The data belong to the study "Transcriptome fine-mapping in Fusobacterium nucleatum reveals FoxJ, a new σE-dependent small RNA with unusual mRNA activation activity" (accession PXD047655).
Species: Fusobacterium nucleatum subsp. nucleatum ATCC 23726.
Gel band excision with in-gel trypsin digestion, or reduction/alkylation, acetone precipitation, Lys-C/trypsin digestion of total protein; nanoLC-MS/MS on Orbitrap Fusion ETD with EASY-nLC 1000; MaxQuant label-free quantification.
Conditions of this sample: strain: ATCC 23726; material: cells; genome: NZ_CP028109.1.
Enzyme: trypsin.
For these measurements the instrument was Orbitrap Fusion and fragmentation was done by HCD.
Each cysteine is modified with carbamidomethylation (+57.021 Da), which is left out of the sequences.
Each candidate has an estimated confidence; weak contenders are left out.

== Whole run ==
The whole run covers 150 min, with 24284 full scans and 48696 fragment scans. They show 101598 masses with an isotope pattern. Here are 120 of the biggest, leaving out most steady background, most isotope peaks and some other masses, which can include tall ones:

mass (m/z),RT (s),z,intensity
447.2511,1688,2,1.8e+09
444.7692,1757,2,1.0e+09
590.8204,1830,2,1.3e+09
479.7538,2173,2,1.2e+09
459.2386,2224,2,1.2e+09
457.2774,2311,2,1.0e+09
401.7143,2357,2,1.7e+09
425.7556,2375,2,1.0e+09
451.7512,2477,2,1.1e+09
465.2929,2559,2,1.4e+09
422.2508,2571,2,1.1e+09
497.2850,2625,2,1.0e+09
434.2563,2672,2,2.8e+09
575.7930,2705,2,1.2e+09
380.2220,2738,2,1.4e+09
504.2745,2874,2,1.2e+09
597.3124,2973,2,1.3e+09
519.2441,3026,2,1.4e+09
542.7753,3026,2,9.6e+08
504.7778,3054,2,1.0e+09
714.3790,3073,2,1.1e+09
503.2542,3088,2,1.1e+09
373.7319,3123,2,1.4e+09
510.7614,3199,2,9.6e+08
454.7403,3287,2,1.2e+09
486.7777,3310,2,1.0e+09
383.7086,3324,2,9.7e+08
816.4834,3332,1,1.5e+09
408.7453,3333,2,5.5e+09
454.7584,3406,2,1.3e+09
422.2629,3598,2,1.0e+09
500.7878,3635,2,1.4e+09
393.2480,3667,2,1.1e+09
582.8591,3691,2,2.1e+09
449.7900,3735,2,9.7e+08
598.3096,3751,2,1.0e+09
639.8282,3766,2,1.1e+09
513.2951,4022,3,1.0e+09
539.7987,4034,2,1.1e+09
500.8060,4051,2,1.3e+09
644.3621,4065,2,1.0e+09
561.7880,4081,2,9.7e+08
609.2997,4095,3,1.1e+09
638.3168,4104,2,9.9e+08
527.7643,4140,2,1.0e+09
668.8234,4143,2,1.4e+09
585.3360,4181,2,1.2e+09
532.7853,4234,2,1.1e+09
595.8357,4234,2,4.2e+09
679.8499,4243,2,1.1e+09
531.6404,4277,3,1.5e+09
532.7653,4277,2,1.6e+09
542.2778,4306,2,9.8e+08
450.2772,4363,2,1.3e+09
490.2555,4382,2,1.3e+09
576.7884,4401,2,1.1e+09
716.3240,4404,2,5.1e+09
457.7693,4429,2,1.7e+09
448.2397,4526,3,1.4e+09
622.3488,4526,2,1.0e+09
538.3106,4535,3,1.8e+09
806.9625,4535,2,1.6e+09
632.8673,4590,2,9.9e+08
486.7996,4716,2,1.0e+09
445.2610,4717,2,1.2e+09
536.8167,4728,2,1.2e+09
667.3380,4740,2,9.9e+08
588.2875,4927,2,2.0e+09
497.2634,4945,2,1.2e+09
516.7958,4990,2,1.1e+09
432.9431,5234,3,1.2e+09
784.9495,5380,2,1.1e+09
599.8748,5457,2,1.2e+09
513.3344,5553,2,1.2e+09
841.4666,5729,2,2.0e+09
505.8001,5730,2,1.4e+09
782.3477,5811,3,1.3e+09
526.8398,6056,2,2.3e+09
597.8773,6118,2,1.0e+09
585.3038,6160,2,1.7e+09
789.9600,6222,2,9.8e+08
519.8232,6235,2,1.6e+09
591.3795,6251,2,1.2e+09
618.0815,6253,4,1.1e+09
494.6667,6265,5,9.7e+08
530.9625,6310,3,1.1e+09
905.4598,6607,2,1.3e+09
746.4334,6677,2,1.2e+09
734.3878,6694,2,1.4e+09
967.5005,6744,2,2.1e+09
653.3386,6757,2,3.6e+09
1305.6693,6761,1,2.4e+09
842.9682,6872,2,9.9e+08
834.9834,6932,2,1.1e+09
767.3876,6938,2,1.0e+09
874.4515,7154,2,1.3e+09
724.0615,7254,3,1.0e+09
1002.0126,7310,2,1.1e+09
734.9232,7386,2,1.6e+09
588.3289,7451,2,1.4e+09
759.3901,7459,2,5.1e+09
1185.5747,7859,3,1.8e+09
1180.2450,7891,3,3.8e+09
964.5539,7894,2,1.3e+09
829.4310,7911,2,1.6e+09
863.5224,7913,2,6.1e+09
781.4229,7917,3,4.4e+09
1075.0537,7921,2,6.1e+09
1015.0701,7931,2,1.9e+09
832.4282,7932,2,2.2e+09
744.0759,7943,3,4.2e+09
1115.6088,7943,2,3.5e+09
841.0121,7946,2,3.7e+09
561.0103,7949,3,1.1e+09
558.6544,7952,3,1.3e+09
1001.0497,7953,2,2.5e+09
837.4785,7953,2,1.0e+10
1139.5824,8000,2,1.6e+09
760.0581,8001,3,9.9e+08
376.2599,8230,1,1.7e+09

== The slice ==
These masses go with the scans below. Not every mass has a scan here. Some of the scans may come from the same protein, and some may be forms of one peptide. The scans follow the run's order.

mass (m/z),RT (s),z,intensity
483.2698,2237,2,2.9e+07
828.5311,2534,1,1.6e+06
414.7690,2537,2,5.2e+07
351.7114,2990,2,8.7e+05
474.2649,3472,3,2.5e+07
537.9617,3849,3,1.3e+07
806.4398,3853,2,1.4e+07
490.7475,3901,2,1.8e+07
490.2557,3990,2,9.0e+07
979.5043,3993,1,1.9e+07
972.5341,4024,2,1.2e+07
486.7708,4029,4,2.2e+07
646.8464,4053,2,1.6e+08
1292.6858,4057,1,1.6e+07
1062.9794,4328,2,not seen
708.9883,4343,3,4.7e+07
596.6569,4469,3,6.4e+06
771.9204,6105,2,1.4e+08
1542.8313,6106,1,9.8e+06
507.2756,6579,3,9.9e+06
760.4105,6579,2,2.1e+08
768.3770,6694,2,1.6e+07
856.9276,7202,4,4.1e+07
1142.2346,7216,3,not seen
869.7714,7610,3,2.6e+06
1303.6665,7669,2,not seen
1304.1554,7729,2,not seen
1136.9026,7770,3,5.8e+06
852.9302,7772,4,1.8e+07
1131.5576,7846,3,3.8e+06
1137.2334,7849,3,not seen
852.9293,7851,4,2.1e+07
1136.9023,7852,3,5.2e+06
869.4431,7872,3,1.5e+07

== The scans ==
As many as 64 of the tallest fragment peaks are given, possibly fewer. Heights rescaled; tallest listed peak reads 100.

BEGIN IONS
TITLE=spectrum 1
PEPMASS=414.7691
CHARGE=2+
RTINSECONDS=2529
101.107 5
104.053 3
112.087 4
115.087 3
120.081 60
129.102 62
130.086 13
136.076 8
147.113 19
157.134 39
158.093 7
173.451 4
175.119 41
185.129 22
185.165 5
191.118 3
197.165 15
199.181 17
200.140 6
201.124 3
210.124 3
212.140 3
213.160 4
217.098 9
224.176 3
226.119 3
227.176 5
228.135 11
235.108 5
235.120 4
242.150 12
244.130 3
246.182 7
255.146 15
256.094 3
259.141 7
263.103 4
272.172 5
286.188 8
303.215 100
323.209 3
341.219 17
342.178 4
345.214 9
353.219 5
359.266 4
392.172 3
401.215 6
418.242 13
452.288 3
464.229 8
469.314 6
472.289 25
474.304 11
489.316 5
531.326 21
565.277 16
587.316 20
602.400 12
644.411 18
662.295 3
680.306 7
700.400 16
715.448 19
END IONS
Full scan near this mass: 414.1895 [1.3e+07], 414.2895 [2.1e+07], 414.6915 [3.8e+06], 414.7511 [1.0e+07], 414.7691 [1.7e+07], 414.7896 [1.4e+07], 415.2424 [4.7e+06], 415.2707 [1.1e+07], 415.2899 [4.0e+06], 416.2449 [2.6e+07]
Identified fragments:
101.107	imm(K)
112.087	imm(R-NH3)
157.134	a2
158.093	y1-NH3
175.119	y1
185.129	b2
286.188	y2-NH3
303.215	y2
401.215	y3-NH3
418.242	y3
531.326	y4
644.411	y5
715.448	y6
Matches:
1) IAIIDKR, 99%

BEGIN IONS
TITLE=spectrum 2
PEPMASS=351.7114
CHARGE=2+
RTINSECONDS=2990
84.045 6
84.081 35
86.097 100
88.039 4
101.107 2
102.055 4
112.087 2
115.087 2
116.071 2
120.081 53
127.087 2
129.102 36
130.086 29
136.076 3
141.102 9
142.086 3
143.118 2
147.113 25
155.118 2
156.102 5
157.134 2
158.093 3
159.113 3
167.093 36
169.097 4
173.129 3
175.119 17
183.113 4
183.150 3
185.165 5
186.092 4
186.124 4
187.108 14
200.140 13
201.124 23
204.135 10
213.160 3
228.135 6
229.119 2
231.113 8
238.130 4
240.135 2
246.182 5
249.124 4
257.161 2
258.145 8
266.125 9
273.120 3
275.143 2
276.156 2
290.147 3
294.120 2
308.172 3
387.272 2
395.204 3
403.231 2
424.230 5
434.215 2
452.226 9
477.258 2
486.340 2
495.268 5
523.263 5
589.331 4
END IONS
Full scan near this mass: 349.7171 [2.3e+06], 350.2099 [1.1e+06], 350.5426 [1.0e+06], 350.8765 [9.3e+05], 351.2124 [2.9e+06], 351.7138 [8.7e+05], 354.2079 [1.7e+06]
Identified fragments: no assignments
Matches: unidentified

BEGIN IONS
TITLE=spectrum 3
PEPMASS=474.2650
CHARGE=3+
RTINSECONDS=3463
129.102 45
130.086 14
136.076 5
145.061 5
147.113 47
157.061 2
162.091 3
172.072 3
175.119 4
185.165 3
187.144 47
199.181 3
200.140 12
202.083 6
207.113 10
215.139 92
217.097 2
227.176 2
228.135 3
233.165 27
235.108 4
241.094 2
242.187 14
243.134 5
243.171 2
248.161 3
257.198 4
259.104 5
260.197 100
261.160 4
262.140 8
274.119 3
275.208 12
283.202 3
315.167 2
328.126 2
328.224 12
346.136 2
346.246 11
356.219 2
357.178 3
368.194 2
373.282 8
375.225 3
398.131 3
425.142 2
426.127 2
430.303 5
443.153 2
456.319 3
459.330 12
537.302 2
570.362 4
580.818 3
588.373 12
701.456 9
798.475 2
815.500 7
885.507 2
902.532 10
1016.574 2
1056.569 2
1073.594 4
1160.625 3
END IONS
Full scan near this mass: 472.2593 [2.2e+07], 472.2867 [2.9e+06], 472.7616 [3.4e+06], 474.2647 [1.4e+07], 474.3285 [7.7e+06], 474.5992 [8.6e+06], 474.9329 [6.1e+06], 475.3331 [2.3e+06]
Identified fragments:
129.102	y1-H2O
130.086	y1-NH3
147.113	y1
233.165	a2
241.094	int. SGN-H2O
257.198	y2-H2O
259.104	int. SGN
261.160	b2
275.208	y2
315.167	int. SNL
346.136	int. SGNS
346.246	y3
356.219	int. LEL
357.178	int. NLE
459.330	y4
537.302	y10++
570.362	y5-H2O
580.818	y11++
588.373	y5
701.456	y6
798.475	y7-NH3
815.500	y7
885.507	y8-NH3
902.532	y8
1016.574	y9
1056.569	y10-NH3
1073.594	y10
1160.625	y11
Matches:
1) IFSGNSNLELAKK, 99%

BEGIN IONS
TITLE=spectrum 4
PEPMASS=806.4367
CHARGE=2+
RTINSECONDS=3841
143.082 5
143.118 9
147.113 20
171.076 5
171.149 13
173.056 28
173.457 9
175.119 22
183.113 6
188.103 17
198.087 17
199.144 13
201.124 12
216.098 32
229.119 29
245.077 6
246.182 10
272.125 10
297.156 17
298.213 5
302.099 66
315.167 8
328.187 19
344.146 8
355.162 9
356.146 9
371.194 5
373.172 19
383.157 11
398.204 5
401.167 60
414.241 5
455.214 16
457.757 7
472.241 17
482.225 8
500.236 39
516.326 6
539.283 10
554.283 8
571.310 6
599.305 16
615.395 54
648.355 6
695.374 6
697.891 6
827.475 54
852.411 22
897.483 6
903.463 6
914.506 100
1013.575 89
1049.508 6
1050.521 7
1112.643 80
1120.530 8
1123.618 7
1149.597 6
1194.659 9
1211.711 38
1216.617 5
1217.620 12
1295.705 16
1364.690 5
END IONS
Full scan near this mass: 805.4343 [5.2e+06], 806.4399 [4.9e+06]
Identified fragments:
171.149	int. VV-CO
173.056	b2
175.119	y1
199.144	int. VV
201.124	int. EV-CO
229.119	int. EV
245.077	int. DE
272.125	int. DVG
298.213	int. VVV
302.099	b3
328.187	int. EVV
344.146	int. DEV
373.172	a4
383.157	b4-H2O
401.167	b4
414.241	y8++
457.757	y9++
472.241	a5
482.225	b5-H2O
500.236	b5
516.326	y5
571.310	a6
599.305	b6
615.395	y6
827.475	y8
897.483	y9-NH3
914.506	y9
1013.575	y10
1112.643	y11
1211.711	y12
Matches:
1) GDEVVVVSPDVGGVKR, 99%

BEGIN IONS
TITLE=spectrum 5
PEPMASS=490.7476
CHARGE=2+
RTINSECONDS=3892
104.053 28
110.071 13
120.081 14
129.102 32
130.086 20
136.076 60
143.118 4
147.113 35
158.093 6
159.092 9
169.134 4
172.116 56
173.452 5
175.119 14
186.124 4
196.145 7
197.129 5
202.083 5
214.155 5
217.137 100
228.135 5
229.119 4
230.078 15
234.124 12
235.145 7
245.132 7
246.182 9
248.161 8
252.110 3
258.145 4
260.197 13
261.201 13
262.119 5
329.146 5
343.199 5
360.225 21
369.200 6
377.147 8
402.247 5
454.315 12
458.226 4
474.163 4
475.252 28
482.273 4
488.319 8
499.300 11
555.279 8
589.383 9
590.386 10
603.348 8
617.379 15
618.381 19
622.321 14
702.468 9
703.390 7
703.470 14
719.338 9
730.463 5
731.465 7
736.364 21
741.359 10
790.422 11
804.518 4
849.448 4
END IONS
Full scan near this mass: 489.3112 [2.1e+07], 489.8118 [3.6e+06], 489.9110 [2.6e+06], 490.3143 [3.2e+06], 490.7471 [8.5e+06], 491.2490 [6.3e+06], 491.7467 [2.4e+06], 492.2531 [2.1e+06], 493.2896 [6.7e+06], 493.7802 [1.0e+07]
Identified fragments:
104.053	imm(M)
120.081	imm(F)
129.102	y1-H2O
130.086	y1-NH3
147.113	y1
217.137	a2
245.132	b2
246.182	y2
329.146	int. N[+0.9840]NV
343.199	y3-NH3
360.225	y3
377.147	int. NFN[+0.9840]
458.226	y4-NH3
475.252	y4
622.321	y5
719.338	y6-NH3
736.364	y6
849.448	y7
Matches:
1) MINFN[+0.9840]NVK, 98%

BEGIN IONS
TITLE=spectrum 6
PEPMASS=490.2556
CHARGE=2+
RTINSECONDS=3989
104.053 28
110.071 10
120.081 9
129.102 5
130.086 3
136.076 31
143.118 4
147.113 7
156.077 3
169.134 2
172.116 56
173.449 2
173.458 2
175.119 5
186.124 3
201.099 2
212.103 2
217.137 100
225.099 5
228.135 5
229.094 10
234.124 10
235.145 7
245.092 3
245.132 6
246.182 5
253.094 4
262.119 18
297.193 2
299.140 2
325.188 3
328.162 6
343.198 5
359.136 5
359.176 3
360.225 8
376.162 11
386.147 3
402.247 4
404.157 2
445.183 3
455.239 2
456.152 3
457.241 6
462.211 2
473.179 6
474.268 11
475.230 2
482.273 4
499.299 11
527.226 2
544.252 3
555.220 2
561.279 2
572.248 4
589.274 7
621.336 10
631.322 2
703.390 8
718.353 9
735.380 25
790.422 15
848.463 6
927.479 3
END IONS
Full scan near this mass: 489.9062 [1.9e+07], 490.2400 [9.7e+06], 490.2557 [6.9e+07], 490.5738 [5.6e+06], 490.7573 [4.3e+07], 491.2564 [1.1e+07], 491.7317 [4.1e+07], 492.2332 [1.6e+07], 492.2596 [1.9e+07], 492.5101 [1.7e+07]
Compared with scan 5, this peptide measures about 0.98 Da lighter. Recurring here: scan 5's b2, y1, y2 and y3. Moved by the same mass: scan 5's y4 to 474.268, y5 to 621.336, y6 to 735.380, y7 to 848.463.
Identified fragments:
104.053	imm(M)
120.081	imm(F)
129.102	y1-H2O
130.086	y1-NH3
147.113	y1
201.099	int. NN-CO
217.137	a2
228.135	int. IN
229.094	int. NN
234.124	int. NF-CO
245.132	b2
246.182	y2
262.119	int. NF
328.162	int. NNV
343.198	y3-NH3
359.176	b3
360.225	y3
376.162	int. NFN
457.241	y4-NH3
474.268	y4
475.230	int. FNNV
621.336	y5
718.353	y6-NH3
735.380	y6
848.463	y7
Matches:
1) MINFNNVK, 99%

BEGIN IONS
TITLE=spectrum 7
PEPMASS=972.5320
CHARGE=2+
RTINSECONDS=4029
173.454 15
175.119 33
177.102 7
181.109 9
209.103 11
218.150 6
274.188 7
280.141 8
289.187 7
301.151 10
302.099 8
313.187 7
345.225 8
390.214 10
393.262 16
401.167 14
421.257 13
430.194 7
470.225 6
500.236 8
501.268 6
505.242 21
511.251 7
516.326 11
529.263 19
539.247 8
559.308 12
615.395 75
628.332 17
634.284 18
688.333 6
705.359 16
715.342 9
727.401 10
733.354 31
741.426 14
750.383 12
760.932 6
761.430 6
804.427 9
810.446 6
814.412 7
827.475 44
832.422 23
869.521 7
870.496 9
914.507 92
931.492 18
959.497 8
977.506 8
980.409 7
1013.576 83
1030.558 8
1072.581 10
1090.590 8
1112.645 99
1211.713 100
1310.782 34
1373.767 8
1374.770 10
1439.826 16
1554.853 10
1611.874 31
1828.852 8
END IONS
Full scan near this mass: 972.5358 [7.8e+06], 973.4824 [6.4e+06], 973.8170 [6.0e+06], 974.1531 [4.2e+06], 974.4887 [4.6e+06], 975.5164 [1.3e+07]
Compared with scan 4, this peptide measures about 332.19 Da heavier. Shared peaks include that scan's y1, y5, y6, y8, y9, y10, y11 and y12. Shifted by that mass: that scan's b2 to 505.242 (b5 here), b3 to 634.284 (b6 here), b4 to 733.354 (b7 here), b5 to 832.422 (b8 here), b6 to 931.492 (b9 here).
Identified fragments:
175.119	y1
177.102	a2
301.151	int. KGD
302.099	int. GDE
313.187	int. VGGV
390.214	b4
401.167	int. GDEV
430.194	int. KGDE
505.242	b5
516.326	y5
615.395	y6
634.284	b6
705.359	a7
715.342	b7-H2O
733.354	b7
804.427	a8
810.446	y8-NH3
814.412	b8-H2O
827.475	y8
832.422	b8
870.496	y17++
914.507	y9
931.492	b9
1013.576	y10
1030.558	b10
1112.645	y11
1211.713	y12
1310.782	y13
1439.826	y14
1554.853	y15
1611.874	y16
Matches:
1) GFKGDEVVVVSPDVGGVKR, 99%
Apparently also in the isolation window: VLAHPASVDSIPTSANQEDHVSMGSVAAK, 3+, precursor 973.48. Ions: y2 218.150, y3 289.187, b4 421.257, y8 750.383, b10 977.506, b11 1090.590, y18 1828.852

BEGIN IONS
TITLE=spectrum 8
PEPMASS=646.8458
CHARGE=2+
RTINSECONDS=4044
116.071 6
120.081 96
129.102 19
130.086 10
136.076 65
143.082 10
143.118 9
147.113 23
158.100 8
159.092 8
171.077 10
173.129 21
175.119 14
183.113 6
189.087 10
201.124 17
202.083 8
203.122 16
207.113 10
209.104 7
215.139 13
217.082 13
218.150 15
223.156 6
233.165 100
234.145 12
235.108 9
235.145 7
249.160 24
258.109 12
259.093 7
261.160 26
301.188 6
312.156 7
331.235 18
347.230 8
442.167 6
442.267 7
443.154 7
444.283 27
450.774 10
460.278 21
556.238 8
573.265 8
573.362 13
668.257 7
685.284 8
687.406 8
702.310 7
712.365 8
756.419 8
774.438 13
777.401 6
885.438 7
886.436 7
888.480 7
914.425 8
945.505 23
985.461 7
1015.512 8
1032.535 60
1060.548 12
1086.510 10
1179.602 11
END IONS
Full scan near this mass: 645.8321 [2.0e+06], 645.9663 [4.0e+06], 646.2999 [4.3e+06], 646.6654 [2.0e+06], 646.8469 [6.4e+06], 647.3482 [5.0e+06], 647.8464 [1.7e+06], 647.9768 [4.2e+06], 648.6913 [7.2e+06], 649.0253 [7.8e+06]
Compared with scan 3, the neutral mass is about 128.10 Da lighter. Shared peaks include that scan's b2 and y1. Moved by the same mass: scan 3's y3 to 218.150 (y2 here), y4 to 331.235 (y3 here), y5 to 460.278 (y4 here), y6 to 573.362 (y5 here), y7 to 687.406 (y6 here).
Identified fragments:
120.081	imm(F)
129.102	y1-H2O
130.086	y1-NH3
147.113	y1
201.124	y2-NH3
202.083	int. NS
207.113	int. FS-CO
218.150	y2
233.165	a2
235.108	int. FS
261.160	b2
331.235	y3
442.267	y4-H2O
460.278	y4
573.362	y5
687.406	y6
774.438	y7
888.480	y8
945.505	y9
1015.512	y10-NH3
1032.535	y10
1179.602	y11
Matches:
1) IFSGNSNLELAK, 99%

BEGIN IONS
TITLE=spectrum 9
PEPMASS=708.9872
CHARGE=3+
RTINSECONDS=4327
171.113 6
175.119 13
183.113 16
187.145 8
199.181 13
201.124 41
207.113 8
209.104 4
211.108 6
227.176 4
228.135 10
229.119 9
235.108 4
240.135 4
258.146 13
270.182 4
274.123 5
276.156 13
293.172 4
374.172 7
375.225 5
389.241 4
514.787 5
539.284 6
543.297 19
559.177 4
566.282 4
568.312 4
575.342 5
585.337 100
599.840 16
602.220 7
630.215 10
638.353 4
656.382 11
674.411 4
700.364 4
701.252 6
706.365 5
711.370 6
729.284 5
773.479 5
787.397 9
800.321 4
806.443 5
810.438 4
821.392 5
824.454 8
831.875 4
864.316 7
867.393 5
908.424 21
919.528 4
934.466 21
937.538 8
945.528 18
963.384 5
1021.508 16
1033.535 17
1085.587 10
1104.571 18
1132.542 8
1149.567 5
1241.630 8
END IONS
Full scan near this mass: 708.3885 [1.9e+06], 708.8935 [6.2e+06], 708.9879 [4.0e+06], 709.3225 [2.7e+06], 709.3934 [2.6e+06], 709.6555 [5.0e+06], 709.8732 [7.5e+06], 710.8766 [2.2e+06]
Identified fragments:
175.119	y1
201.124	a2
207.113	int. YA-CO
209.104	int. HA
211.108	b2-H2O
229.119	b2
235.108	int. YA
293.172	y5++
374.172	b3-H2O
559.177	int. CCTH
568.312	y5-NH3
585.337	y5
700.364	y6
787.397	y7
831.875	y14++
867.393	y15++
934.466	y8
1033.535	y9
1104.571	y10
1241.630	y11
Matches:
1) EVYACCTHAVFSDPAIER, 99%
Apparently also in the isolation window: GLVQLSDTSEIEK, 2+, precursor 709.87. Ions: b2 171.113, b3 270.182, y2 276.156, y3 389.241, y6 706.365, y7 821.392, y8 908.424, y9 1021.508, y10 1149.567

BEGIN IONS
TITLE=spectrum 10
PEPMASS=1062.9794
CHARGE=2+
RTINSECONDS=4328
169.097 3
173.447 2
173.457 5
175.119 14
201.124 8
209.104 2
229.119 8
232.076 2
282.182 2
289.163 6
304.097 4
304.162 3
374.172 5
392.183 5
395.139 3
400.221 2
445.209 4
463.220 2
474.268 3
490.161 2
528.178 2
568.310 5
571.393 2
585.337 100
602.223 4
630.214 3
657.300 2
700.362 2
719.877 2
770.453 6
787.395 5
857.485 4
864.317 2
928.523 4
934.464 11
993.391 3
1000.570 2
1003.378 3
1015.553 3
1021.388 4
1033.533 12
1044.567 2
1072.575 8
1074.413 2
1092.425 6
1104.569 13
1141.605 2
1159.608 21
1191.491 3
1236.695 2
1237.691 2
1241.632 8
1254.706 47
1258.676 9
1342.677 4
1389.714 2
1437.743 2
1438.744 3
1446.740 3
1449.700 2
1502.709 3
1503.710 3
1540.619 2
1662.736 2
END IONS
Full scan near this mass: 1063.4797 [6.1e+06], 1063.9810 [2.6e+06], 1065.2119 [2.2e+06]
Same neutral mass as scan 9, in a different charge state and at about the same time. Recurring here: that scan's y1, y5, y6, y7, y8, y9, y10 and y11.
Identified fragments:
169.097	int. PA
175.119	y1
201.124	a2
209.104	int. HA
229.119	b2
232.076	int. AC
282.182	int. PAI
304.162	y2
374.172	b3-H2O
392.183	b3
395.139	int. YAC
400.221	y3-NH3
445.209	b4-H2O
463.220	b4
568.310	y5-NH3
585.337	y5
700.362	y6
787.395	y7
934.464	y8
993.391	a8
1003.378	b8-H2O
1021.388	b8
1033.533	y9
1074.413	b9-H2O
1092.425	b9
1104.569	y10
1191.491	b10
1241.632	y11
1342.677	y12
1502.709	y13
1503.710	y13 M+1
1540.619	b13
1662.736	y14
Matches:
1) EVYACCTHAVFSDPAIER, 99%

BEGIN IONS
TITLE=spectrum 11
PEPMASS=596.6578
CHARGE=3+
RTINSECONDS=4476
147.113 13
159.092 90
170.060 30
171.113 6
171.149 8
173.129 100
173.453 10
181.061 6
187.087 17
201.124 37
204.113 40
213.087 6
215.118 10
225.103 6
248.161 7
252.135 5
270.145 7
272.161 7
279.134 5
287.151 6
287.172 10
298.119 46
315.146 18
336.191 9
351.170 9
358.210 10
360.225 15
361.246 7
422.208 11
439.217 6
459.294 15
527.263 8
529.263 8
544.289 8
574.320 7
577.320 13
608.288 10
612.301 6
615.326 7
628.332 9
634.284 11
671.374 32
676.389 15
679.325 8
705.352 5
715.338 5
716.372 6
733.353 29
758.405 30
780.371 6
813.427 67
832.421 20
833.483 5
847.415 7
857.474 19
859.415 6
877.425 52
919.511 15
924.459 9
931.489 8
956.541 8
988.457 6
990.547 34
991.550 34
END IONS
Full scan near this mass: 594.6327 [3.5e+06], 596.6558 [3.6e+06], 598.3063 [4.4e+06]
Compared with scan 7, this peptide measures about 156.10 Da lighter. Recurring here: scan 7's b6, b7, b8 and b9. Shifted by that mass: scan 7's y5 to 360.225 (y4 here), y6 to 459.294 (y5 here), y8 to 671.374 (y7 here), y9 to 758.405 (y8 here), y10 to 857.474 (y9 here).
Identified fragments:
147.113	y1
187.087	b2-H2O
336.191	y7++
360.225	y4
459.294	y5
574.320	y6
634.284	b6
671.374	y7
715.338	b7-H2O
733.353	b7
758.405	y8
832.421	b8
857.474	y9
931.489	b9
956.541	y10
Matches:
1) GFKGDEVVVVSPDVGGVK, 99%
Apparently also in the isolation window: TVASGVVSEITK, 2+, precursor 595.83. Ions: b2 201.124, y2 248.161, b3 272.161, y3 361.246, y5 577.320, y6 676.389, y9 919.511, y10 990.547

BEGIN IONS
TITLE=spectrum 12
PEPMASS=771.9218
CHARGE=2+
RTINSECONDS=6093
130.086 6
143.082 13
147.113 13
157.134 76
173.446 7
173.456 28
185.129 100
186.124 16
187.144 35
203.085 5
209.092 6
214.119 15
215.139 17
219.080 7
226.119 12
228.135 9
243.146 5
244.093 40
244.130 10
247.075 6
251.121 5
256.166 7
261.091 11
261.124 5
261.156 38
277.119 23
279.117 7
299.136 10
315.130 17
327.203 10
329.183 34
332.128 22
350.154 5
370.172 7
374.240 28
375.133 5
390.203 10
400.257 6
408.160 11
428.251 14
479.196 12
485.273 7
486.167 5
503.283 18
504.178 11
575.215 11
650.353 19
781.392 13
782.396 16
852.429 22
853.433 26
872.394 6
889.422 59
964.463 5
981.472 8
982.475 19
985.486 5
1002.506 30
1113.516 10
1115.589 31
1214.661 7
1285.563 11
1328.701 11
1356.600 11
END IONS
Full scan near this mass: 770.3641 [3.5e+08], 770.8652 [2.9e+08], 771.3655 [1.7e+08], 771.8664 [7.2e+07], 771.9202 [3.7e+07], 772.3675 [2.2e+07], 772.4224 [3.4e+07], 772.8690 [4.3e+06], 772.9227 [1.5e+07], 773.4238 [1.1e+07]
Identified fragments:
187.144	a2
215.139	b2
327.203	int. INV
329.183	b3
400.257	a4
428.251	b4
872.394	y7-NH3
889.422	y7
985.486	y8-NH3
1002.506	y8
1115.589	y9
1214.661	y10
1328.701	y11
Matches:
1) TINVIIPYYGYAR, 90%
Apparently also in the isolation window: IAAGDMEAMFELNK, 2+, precursor 770.37. Ions: y1 147.113, b2 185.129, b3 256.166, y2 261.156, y3 374.240, y4 503.283, y5 650.353, y6 781.392, y7 852.429, y8 981.472

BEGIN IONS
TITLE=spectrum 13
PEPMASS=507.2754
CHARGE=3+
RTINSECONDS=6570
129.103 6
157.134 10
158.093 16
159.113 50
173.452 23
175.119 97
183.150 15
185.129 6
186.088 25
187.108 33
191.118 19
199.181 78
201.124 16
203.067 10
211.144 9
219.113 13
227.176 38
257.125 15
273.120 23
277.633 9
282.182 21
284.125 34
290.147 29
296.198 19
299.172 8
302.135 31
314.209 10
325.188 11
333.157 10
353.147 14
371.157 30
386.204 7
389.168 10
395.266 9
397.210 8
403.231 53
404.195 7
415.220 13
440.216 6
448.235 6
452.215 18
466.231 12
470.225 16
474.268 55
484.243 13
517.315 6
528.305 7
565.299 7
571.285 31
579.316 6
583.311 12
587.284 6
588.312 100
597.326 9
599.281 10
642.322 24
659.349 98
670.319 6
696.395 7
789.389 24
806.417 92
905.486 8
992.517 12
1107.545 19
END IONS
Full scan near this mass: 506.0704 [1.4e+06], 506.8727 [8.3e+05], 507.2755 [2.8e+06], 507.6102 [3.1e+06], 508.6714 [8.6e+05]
Identified fragments:
157.134	int. AI-CO
158.093	y1-NH3
159.113	int. SV-CO
175.119	y1
185.129	int. AI
186.088	int. AN
187.108	int. SV
191.118	int. FA-CO
199.181	a2
201.124	int. LS
203.067	int. DS
219.113	int. FA
227.176	b2
257.125	int. ANA
273.120	y2-NH3
284.125	int. SVD-H2O
290.147	y2
296.198	b3-H2O
299.172	int. NAI
302.135	int. SVD
314.209	b3
333.157	int. FAN
386.204	y3-NH3
389.168	int. SVDS
395.266	b4-H2O
403.231	y3
404.195	int. FANA
415.220	int. LSVD
474.268	y4
528.305	b5
571.285	y5-NH3
588.312	y5
597.326	b6-H2O
642.322	y6-NH3
659.349	y6
696.395	b7-H2O
789.389	y7-NH3
806.417	y7
905.486	y8
992.517	y9
1107.545	y10
Matches:
1) ILSVDSVFANAIDR, 99%

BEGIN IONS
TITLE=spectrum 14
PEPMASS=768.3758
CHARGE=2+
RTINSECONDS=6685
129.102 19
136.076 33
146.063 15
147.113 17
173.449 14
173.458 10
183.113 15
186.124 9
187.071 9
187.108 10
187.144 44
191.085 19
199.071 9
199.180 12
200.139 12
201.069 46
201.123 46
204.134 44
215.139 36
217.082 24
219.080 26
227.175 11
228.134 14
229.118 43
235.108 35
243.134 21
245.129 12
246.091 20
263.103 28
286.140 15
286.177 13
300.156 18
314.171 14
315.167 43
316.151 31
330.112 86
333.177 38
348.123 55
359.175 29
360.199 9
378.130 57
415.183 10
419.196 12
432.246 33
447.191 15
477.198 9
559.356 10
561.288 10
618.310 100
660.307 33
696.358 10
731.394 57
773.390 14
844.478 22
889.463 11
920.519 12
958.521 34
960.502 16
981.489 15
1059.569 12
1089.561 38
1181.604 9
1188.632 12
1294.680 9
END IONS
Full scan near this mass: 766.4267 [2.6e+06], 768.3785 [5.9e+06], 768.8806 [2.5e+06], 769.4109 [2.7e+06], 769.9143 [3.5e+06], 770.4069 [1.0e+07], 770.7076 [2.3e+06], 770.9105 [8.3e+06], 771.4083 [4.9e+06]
Identified fragments:
129.102	y1-H2O
147.113	y1
186.124	y2-H2O
187.071	int. GE
187.108	y2-NH3
191.085	a2
199.071	int. SE-H2O
199.180	int. LI-CO
200.139	int. NL-CO
201.069	b2-H2O
201.123	int. EV-CO
204.134	y2
217.082	int. SE
219.080	b2
227.175	int. LI
228.134	int. NL
229.118	int. EV
246.091	int. MN
286.140	int. GEV
300.156	int. IGE
315.167	y3-H2O
316.151	y3-NH3
330.112	b3-H2O
333.177	y3
348.123	b3
359.175	int. MNL
415.183	int. GEVE
419.196	a4
432.246	y4
447.191	b4
561.288	y5
618.310	y6
731.394	y7
844.478	y8
958.521	y9
1089.561	y10
1188.632	y11
Matches:
1) MSEVMNLIGEVEGK, 99%

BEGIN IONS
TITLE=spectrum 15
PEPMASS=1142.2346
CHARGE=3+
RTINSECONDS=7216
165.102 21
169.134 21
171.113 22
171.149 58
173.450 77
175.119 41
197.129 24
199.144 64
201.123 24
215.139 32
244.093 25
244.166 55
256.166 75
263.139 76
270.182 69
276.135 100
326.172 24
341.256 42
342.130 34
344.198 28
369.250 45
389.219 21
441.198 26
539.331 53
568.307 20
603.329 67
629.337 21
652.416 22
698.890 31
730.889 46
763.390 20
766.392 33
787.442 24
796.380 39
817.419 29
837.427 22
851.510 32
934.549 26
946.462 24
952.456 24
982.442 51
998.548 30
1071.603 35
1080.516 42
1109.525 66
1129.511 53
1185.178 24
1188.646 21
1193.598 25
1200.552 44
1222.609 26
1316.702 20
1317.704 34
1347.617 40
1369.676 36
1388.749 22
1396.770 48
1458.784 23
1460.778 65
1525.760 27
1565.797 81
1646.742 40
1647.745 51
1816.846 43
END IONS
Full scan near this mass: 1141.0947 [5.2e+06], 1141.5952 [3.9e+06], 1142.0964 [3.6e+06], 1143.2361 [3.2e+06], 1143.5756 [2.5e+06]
Identified fragments:
171.149	a2
175.119	y1
199.144	b2
270.182	b3
326.172	int. DIP
539.331	y5-CH4SO
603.329	y5
629.337	b6
652.416	y6-CH4SO
766.392	b7
787.442	y7
837.427	b8
851.510	y8-CH4SO
952.456	b9
998.548	y9-CH4SO
1080.516	b10
1193.598	b11
1460.778	y13-CH4SO
1525.760	b14
Matches:
1) VVAMDLHADQIQGFFDIPLDHM[+15.9949]QALPLM[+15.9949]AR, 90%

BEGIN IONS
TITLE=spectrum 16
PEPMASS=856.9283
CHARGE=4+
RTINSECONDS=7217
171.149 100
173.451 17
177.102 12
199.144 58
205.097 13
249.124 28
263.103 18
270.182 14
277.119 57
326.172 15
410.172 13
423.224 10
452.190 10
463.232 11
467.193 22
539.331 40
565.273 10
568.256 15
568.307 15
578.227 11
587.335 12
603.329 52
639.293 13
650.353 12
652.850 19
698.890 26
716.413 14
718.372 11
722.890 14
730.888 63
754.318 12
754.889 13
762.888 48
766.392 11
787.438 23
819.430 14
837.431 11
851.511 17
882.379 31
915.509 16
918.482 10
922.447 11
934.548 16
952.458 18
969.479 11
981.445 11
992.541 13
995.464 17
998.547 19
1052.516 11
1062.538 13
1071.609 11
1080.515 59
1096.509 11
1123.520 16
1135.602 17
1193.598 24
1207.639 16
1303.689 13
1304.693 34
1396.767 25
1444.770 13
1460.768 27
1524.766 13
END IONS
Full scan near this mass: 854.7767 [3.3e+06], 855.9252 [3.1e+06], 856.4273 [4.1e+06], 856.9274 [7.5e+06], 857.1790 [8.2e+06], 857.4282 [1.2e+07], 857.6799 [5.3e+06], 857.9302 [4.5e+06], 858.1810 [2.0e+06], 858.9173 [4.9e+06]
Same neutral mass as scan 15, at another charge and at about the same time. Shared peaks include scan 15's b2, b3, b7, b8, b9, b10, b11 and y5.
Identified fragments:
171.149	a2
199.144	b2
270.182	b3
326.172	int. DIP
410.172	int. FFD
452.190	int. HADQ
463.232	int. PLDH
467.193	int. GFFD
539.331	y5-CH4SO
603.329	y5
716.413	y6
730.888	y13-CH4SO++
762.888	y13++
766.392	b7
819.430	y14++
837.431	b8
851.511	y8-CH4SO
915.509	y8
952.458	b9
998.547	y9-CH4SO
1052.516	y18++
1062.538	y9
1080.515	b10
1135.602	y10-CH4SO
1193.598	b11
1460.768	y13-CH4SO
1524.766	y13
Matches:
1) VVAMDLHADQIQGFFDIPLDHM[+15.9949]QALPLM[+15.9949]AR, 99%

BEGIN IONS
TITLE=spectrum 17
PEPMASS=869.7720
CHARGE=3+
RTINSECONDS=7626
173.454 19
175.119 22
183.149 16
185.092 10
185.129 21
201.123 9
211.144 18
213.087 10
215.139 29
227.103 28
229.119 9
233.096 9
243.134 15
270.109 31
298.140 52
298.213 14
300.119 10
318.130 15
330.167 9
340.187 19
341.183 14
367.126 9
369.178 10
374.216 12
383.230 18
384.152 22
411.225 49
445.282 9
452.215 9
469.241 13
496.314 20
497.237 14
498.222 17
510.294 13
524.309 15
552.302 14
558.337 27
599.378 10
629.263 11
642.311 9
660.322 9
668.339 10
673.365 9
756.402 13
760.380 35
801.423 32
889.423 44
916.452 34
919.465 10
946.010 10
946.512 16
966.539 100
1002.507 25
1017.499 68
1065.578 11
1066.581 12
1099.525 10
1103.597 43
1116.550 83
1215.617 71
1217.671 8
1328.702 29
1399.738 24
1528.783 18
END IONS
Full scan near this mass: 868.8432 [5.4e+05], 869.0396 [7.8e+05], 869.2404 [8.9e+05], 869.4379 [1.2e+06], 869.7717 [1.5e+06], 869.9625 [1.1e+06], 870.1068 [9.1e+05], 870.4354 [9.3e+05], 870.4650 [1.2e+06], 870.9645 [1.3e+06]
Identified fragments:
175.119	y1
185.129	b2
298.213	b3
374.216	y3
445.282	b4
558.337	y5
673.365	y6
801.423	y8
916.452	y9
919.465	b8
1017.499	y10
Matches:
1) IAIFIDDMIDTAGTITN[+0.9840]GADAIAQR, 90%

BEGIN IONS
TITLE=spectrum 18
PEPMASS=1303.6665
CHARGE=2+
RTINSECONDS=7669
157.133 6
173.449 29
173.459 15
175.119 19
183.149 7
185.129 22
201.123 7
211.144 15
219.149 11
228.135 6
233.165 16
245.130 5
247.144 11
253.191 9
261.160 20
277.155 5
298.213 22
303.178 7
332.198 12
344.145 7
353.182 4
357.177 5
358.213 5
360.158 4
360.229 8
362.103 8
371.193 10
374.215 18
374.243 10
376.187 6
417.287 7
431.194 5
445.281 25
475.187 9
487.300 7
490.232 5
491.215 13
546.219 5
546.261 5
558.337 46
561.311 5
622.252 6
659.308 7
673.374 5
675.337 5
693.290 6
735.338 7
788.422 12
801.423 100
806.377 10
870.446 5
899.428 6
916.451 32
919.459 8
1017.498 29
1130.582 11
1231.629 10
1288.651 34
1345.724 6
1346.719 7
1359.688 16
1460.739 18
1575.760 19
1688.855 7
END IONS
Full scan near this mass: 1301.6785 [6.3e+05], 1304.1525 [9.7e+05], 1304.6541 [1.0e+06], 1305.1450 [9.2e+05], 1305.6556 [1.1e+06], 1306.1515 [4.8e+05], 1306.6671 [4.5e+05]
Compared with scan 17, this peptide measures about 0.98 Da lighter. The peaks in common include that scan's b2, b3, b4, b8, y1, y3, y5 and y8.
Identified fragments:
157.133	a2
175.119	y1
185.129	b2
298.213	b3
303.178	y2
332.198	int. AIF
344.145	int. IDD
360.158	int. DMI
362.103	int. DDM
371.193	int. ADAI
374.215	y3
374.243	int. IFI
376.187	int. FID
417.287	a4
445.281	b4
475.187	int. IDDM
487.300	y4
491.215	int. FIDD
558.337	y5
788.422	b7
801.423	y8
919.459	b8
Matches:
1) IAIFIDDMIDTAGTITNGADAIAQR, 99%

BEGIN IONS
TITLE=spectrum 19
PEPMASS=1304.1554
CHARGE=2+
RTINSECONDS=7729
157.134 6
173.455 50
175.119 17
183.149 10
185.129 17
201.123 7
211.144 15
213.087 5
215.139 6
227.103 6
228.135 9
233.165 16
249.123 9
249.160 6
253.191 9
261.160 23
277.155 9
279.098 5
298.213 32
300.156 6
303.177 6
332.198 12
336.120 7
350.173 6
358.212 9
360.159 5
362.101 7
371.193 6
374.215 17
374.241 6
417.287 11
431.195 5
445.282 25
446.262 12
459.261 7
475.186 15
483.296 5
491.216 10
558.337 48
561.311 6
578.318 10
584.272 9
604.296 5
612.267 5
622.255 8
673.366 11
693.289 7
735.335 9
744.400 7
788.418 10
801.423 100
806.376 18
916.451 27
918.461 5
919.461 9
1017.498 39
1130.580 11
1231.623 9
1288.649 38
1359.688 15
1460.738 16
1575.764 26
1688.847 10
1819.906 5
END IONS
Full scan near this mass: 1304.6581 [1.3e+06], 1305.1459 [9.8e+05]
Same neutral mass as scan 17, in a different charge state, but 2 min later. Recurring here: that scan's b8, y1, y3, y5, y6, y8, y9 and y10.
Identified fragments:
157.134	a2
175.119	y1
185.129	b2
215.139	int. TI
233.165	int. IF-CO
261.160	int. IF
298.213	b3
300.156	int. DAI
303.177	y2
332.198	int. AIF
360.159	int. DMI
362.101	int. DDM
371.193	int. ADAI
374.215	y3
374.241	int. IFI
417.287	a4
445.282	b4
475.186	int. IDDM
491.216	int. FIDD
558.337	y5
673.366	y6
744.400	y7
788.418	b7
801.423	y8
916.451	y9
919.461	b8
1017.498	y10
1130.580	y11
1231.623	y12
1288.649	y13
1359.688	y14
1460.738	y15
1575.764	y16
1688.847	y17
Matches:
1) IAIFIDDMIDTAGTITN[+0.9840]GADAIAQR, 99%

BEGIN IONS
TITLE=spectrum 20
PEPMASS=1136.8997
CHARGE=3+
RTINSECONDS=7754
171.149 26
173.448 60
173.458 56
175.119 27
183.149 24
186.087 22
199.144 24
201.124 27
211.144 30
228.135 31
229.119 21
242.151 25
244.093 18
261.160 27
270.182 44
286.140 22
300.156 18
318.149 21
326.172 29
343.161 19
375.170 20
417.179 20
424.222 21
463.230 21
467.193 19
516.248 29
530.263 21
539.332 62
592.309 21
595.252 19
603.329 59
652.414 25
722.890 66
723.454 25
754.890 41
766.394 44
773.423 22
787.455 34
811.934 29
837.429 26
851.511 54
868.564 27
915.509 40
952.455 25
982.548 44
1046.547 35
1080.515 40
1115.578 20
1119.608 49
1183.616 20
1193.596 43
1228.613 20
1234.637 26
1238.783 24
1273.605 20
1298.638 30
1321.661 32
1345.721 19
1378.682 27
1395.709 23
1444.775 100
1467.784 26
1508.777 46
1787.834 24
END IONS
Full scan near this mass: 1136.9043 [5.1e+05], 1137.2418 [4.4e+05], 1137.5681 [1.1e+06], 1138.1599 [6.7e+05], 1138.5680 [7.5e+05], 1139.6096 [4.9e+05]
Against scan 15, this peptide measures about 16.00 Da lighter. Recurring here: that scan's b7, b8, b9, b10, b11, y1, y5 and y7.
Identified fragments:
171.149	a2
175.119	y1
199.144	b2
270.182	b3
326.172	int. DIP
417.179	int. VAMD
463.230	int. PLDH
467.193	int. GFFD
516.248	b5
539.332	y5-CH4SO
592.309	y10++
603.329	y5
652.414	y6-CH4SO
722.890	y13-CH4SO++
723.454	y7-CH4SO
754.890	y13++
766.394	b7
787.455	y7
837.429	b8
851.511	y8-CH4SO
915.509	y8
952.455	b9
982.548	y9-CH4SO
1046.547	y9
1080.515	b10
1119.608	y10-CH4SO
1183.616	y10
1193.596	b11
1234.637	y11-CH4SO
1298.638	y11
1321.661	b12
1378.682	b13
1444.775	y13-CH4SO
1508.777	y13
1787.834	b16
Matches:
1) VVAMDLHADQIQGFFDIPLDHMQALPLM[+15.9949]AR, 99%

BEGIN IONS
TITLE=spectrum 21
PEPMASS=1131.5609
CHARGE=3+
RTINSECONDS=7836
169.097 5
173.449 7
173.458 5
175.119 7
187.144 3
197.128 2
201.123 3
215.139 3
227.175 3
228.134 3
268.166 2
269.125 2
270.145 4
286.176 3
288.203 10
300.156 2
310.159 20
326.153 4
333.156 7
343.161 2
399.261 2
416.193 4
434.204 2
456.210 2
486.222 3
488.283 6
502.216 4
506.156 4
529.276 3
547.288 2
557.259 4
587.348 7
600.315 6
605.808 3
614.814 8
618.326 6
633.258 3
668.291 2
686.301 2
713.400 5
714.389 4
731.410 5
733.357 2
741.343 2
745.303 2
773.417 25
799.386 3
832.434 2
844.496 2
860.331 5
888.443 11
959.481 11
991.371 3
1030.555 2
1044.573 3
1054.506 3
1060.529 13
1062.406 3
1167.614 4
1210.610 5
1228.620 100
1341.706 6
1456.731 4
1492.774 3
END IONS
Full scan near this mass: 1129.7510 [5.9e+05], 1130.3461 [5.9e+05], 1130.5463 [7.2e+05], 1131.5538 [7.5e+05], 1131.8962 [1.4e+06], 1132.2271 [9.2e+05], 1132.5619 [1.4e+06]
Against scan 20, this peptide measures about 16.02 Da lighter. Shared peaks include that scan's y1. Moved by the same mass: scan 20's y10 to 1167.614, y13 to 1492.774.
Identified fragments:
175.119	y1
1030.555	y9
1167.614	y10
1492.774	y13
Matches:
1) VVAMDLHADQIQGFFDIPLDHMQALPLMAR, 60%
2) something unlisted, 40%

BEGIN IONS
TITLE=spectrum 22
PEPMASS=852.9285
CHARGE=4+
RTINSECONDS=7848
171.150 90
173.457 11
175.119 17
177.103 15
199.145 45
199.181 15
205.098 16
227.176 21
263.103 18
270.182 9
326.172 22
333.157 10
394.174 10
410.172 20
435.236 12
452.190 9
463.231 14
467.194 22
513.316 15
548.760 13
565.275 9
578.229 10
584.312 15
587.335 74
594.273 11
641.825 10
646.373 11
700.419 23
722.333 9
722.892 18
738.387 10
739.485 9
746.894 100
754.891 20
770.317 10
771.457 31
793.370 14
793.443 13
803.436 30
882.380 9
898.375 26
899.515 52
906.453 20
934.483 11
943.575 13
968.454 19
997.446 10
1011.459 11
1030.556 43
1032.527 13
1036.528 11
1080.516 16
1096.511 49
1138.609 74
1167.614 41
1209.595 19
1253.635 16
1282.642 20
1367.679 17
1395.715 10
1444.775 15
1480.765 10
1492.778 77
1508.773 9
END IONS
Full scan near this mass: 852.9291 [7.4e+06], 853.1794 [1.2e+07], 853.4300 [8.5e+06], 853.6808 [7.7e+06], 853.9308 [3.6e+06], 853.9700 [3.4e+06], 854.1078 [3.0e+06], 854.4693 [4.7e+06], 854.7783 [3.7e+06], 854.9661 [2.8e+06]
The same neutral mass as scan 20, at another charge, but 2 min later. A modification may sit on another residue here, which would move the fragments between the two sites. Shared peaks include scan 20's b2, b3 and y1.
Identified fragments:
171.150	a2
175.119	y1
177.103	int. GF-CO
199.145	b2
205.098	int. GF
263.103	int. FD
270.182	b3
326.172	int. DIP
333.157	int. QGF
410.172	int. FFD
452.190	int. HADQ
463.231	int. PLDH
467.194	int. GFFD
548.760	b10++
584.312	y10++
587.335	y5
594.273	int. PLDHM
641.825	y11++
700.419	y6
722.333	int. PLDHMQ
738.387	y13-NH3++
746.894	y13++
771.457	y7
803.436	y14++
899.515	y8
934.483	y16++
968.454	b9
1030.556	y9
1036.528	y18++
1096.511	b10
1167.614	y10
1209.595	b11
1282.642	y11
1395.715	y12
1492.778	y13
Matches:
1) VVAM[+15.9949]DLHADQIQGFFDIPLDHMQALPLMAR, 99%

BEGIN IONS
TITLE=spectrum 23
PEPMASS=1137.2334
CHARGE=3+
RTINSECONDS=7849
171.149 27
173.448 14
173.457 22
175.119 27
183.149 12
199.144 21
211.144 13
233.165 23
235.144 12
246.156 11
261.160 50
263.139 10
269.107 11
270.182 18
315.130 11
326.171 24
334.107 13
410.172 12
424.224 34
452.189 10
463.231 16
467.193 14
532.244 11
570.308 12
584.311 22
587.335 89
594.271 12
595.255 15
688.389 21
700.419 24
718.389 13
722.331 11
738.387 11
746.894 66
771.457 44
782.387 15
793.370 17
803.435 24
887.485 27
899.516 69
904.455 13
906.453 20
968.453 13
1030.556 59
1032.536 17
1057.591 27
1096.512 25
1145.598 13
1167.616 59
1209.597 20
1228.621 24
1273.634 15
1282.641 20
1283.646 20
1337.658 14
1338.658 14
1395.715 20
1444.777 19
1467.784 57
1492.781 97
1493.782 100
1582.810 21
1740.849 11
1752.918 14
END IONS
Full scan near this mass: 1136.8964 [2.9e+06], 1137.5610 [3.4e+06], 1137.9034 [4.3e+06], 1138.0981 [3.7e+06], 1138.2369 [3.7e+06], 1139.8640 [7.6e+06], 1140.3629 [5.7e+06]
Identified fragments:
171.149	a2
175.119	y1
183.149	int. IP-CO
199.144	b2
211.144	int. IP
246.156	y2
269.107	int. HM
270.182	b3
315.130	int. ADQ
326.171	int. DIP
334.107	int. AM[+15.9949]D
410.172	int. FFD
452.189	int. HADQ
463.231	int. PLDH
467.193	int. GFFD
532.244	b5
570.308	y5-NH3
584.311	y10++
587.335	y5
594.271	int. PLDHM
700.419	y6
718.389	b7-CH4SO
722.331	int. PLDHMQ
738.387	y13-NH3++
746.894	y13++
771.457	y7
782.387	b7
803.435	y14++
899.516	y8
904.455	b9-CH4SO
968.453	b9
1030.556	y9
1096.512	b10
1145.598	b11-CH4SO
1167.616	y10
1209.597	b11
1282.641	y11
1283.646	y11 M+1
1337.658	b12
1338.658	b12 M+1
1395.715	y12
1492.781	y13
1493.782	y13 M+1
Matches:
1) VVAM[+15.9949]DLHADQIQGFFDIPLDHMQALPLMAR picked at isotope +1, 95%

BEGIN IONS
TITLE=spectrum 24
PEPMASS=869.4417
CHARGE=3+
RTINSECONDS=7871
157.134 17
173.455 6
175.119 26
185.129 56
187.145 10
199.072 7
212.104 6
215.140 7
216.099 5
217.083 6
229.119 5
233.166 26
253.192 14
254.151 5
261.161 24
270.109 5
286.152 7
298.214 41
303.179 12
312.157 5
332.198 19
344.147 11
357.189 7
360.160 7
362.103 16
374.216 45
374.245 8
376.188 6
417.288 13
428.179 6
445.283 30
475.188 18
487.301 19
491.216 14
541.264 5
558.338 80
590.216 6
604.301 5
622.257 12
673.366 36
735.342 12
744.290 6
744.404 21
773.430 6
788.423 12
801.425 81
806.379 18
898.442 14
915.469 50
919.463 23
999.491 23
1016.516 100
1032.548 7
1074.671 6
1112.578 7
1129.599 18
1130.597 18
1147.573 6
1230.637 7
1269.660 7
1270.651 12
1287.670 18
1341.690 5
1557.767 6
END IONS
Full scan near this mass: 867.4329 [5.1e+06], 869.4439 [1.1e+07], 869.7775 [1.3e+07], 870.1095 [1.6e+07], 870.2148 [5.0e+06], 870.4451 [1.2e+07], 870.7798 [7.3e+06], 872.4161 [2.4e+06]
Same neutral mass as scan 18, in a different charge state, but 3 min later. Recurring here: scan 18's b7, b8, y1, y2, y3, y4, y5 and y8.
Identified fragments:
157.134	a2
175.119	y1
185.129	b2
187.145	int. TI-CO
199.072	int. DT-H2O
215.140	int. TI
216.099	int. TN
217.083	int. DT
229.119	int. ID
233.166	int. IF-CO
261.161	int. IF
286.152	y2-NH3
298.214	b3
303.179	y2
332.198	int. AIF
344.147	int. IDD
357.189	y3-NH3
360.160	int. DMI
362.103	int. DDM
374.216	y3
374.245	int. IFI
376.188	int. FID
417.288	a4
445.283	b4
475.188	int. IDDM
487.301	y4
491.216	int. FIDD
558.338	y5
673.366	y6
744.404	y7
788.423	b7
801.425	y8
898.442	y9-NH3
915.469	y9
919.463	b8
999.491	y10-NH3
1016.516	y10
1032.548	b9
1112.578	y11-NH3
1129.599	y11
1130.597	y11 M+1
1147.573	b10
1269.660	y13-H2O
1270.651	y13-NH3
1287.670	y13
1341.690	y14-NH3
1557.767	y16-NH3
Matches:
1) IAIFIDDMIDTAGTITNGADAIAQR, 99%

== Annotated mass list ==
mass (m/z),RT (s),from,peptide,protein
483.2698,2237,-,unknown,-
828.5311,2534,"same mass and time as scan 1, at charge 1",IAIIDKR,prs
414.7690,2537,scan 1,IAIIDKR,prs
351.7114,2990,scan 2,unknown,-
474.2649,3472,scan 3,IFSGNSNLELAKK,prs
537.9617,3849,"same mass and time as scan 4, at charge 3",GDEVVVVSPDVGGVKR,prs
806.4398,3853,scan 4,GDEVVVVSPDVGGVKR,prs
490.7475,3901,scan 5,MINFN[+0.9840]NVK,prs
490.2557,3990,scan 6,MINFNNVK,prs
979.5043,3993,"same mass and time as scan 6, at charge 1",MINFNNVK,prs
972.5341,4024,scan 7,GFKGDEVVVVSPDVGGVKR,prs
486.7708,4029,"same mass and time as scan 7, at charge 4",GFKGDEVVVVSPDVGGVKR,prs
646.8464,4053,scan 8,IFSGNSNLELAK,prs
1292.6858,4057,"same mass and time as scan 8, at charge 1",IFSGNSNLELAK,prs
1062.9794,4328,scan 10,EVYACCTHAVFSDPAIER,prs
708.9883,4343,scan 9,EVYACCTHAVFSDPAIER,prs
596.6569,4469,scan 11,GFKGDEVVVVSPDVGGVK,prs
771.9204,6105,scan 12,TINVIIPYYGYAR,prs
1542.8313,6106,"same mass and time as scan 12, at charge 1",TINVIIPYYGYAR,prs
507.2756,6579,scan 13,ILSVDSVFANAIDR,prs
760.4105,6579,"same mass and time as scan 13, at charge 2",ILSVDSVFANAIDR,prs
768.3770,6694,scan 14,MSEVMNLIGEVEGK,prs
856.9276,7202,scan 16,VVAMDLHADQIQGFFDIPLDHM[+15.9949]QALPLM[+15.9949]AR,prs
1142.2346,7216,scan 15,VVAMDLHADQIQGFFDIPLDHM[+15.9949]QALPLM[+15.9949]AR,prs
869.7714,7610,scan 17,IAIFIDDMIDTAGTITN[+0.9840]GADAIAQR,prs
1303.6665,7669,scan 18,IAIFIDDMIDTAGTITNGADAIAQR,prs
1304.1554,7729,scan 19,IAIFIDDMIDTAGTITN[+0.9840]GADAIAQR,prs
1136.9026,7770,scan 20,VVAMDLHADQIQGFFDIPLDHMQALPLM[+15.9949]AR,prs
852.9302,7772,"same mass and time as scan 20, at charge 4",VVAMDLHADQIQGFFDIPLDHMQALPLM[+15.9949]AR,prs
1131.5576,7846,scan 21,VVAMDLHADQIQGFFDIPLDHMQALPLMAR (uncertain),"prs, if the peptide is right"
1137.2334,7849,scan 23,VVAM[+15.9949]DLHADQIQGFFDIPLDHMQALPLMAR picked at isotope +1,prs
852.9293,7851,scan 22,VVAM[+15.9949]DLHADQIQGFFDIPLDHMQALPLMAR,prs
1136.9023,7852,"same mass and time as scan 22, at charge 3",VVAM[+15.9949]DLHADQIQGFFDIPLDHMQALPLMAR,prs
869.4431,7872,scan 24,IAIFIDDMIDTAGTITNGADAIAQR,prs

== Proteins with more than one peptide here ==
- Scans 1, 3, 4, 5, 6, 7, 8, 9, 10, 11, 12, 13, 14, 15, 16, 17, 18, 19, 20, 22, 23 and 24: 13 peptides of Ribose-phosphate pyrophosphokinase (prs, Q8RHM2). These scans cover residues 1-21, 87-99, 127-156, 162-180, 192-198, 204-242, 246-263 and 291-304 of its 316 residues. Scan 21 may belong here too.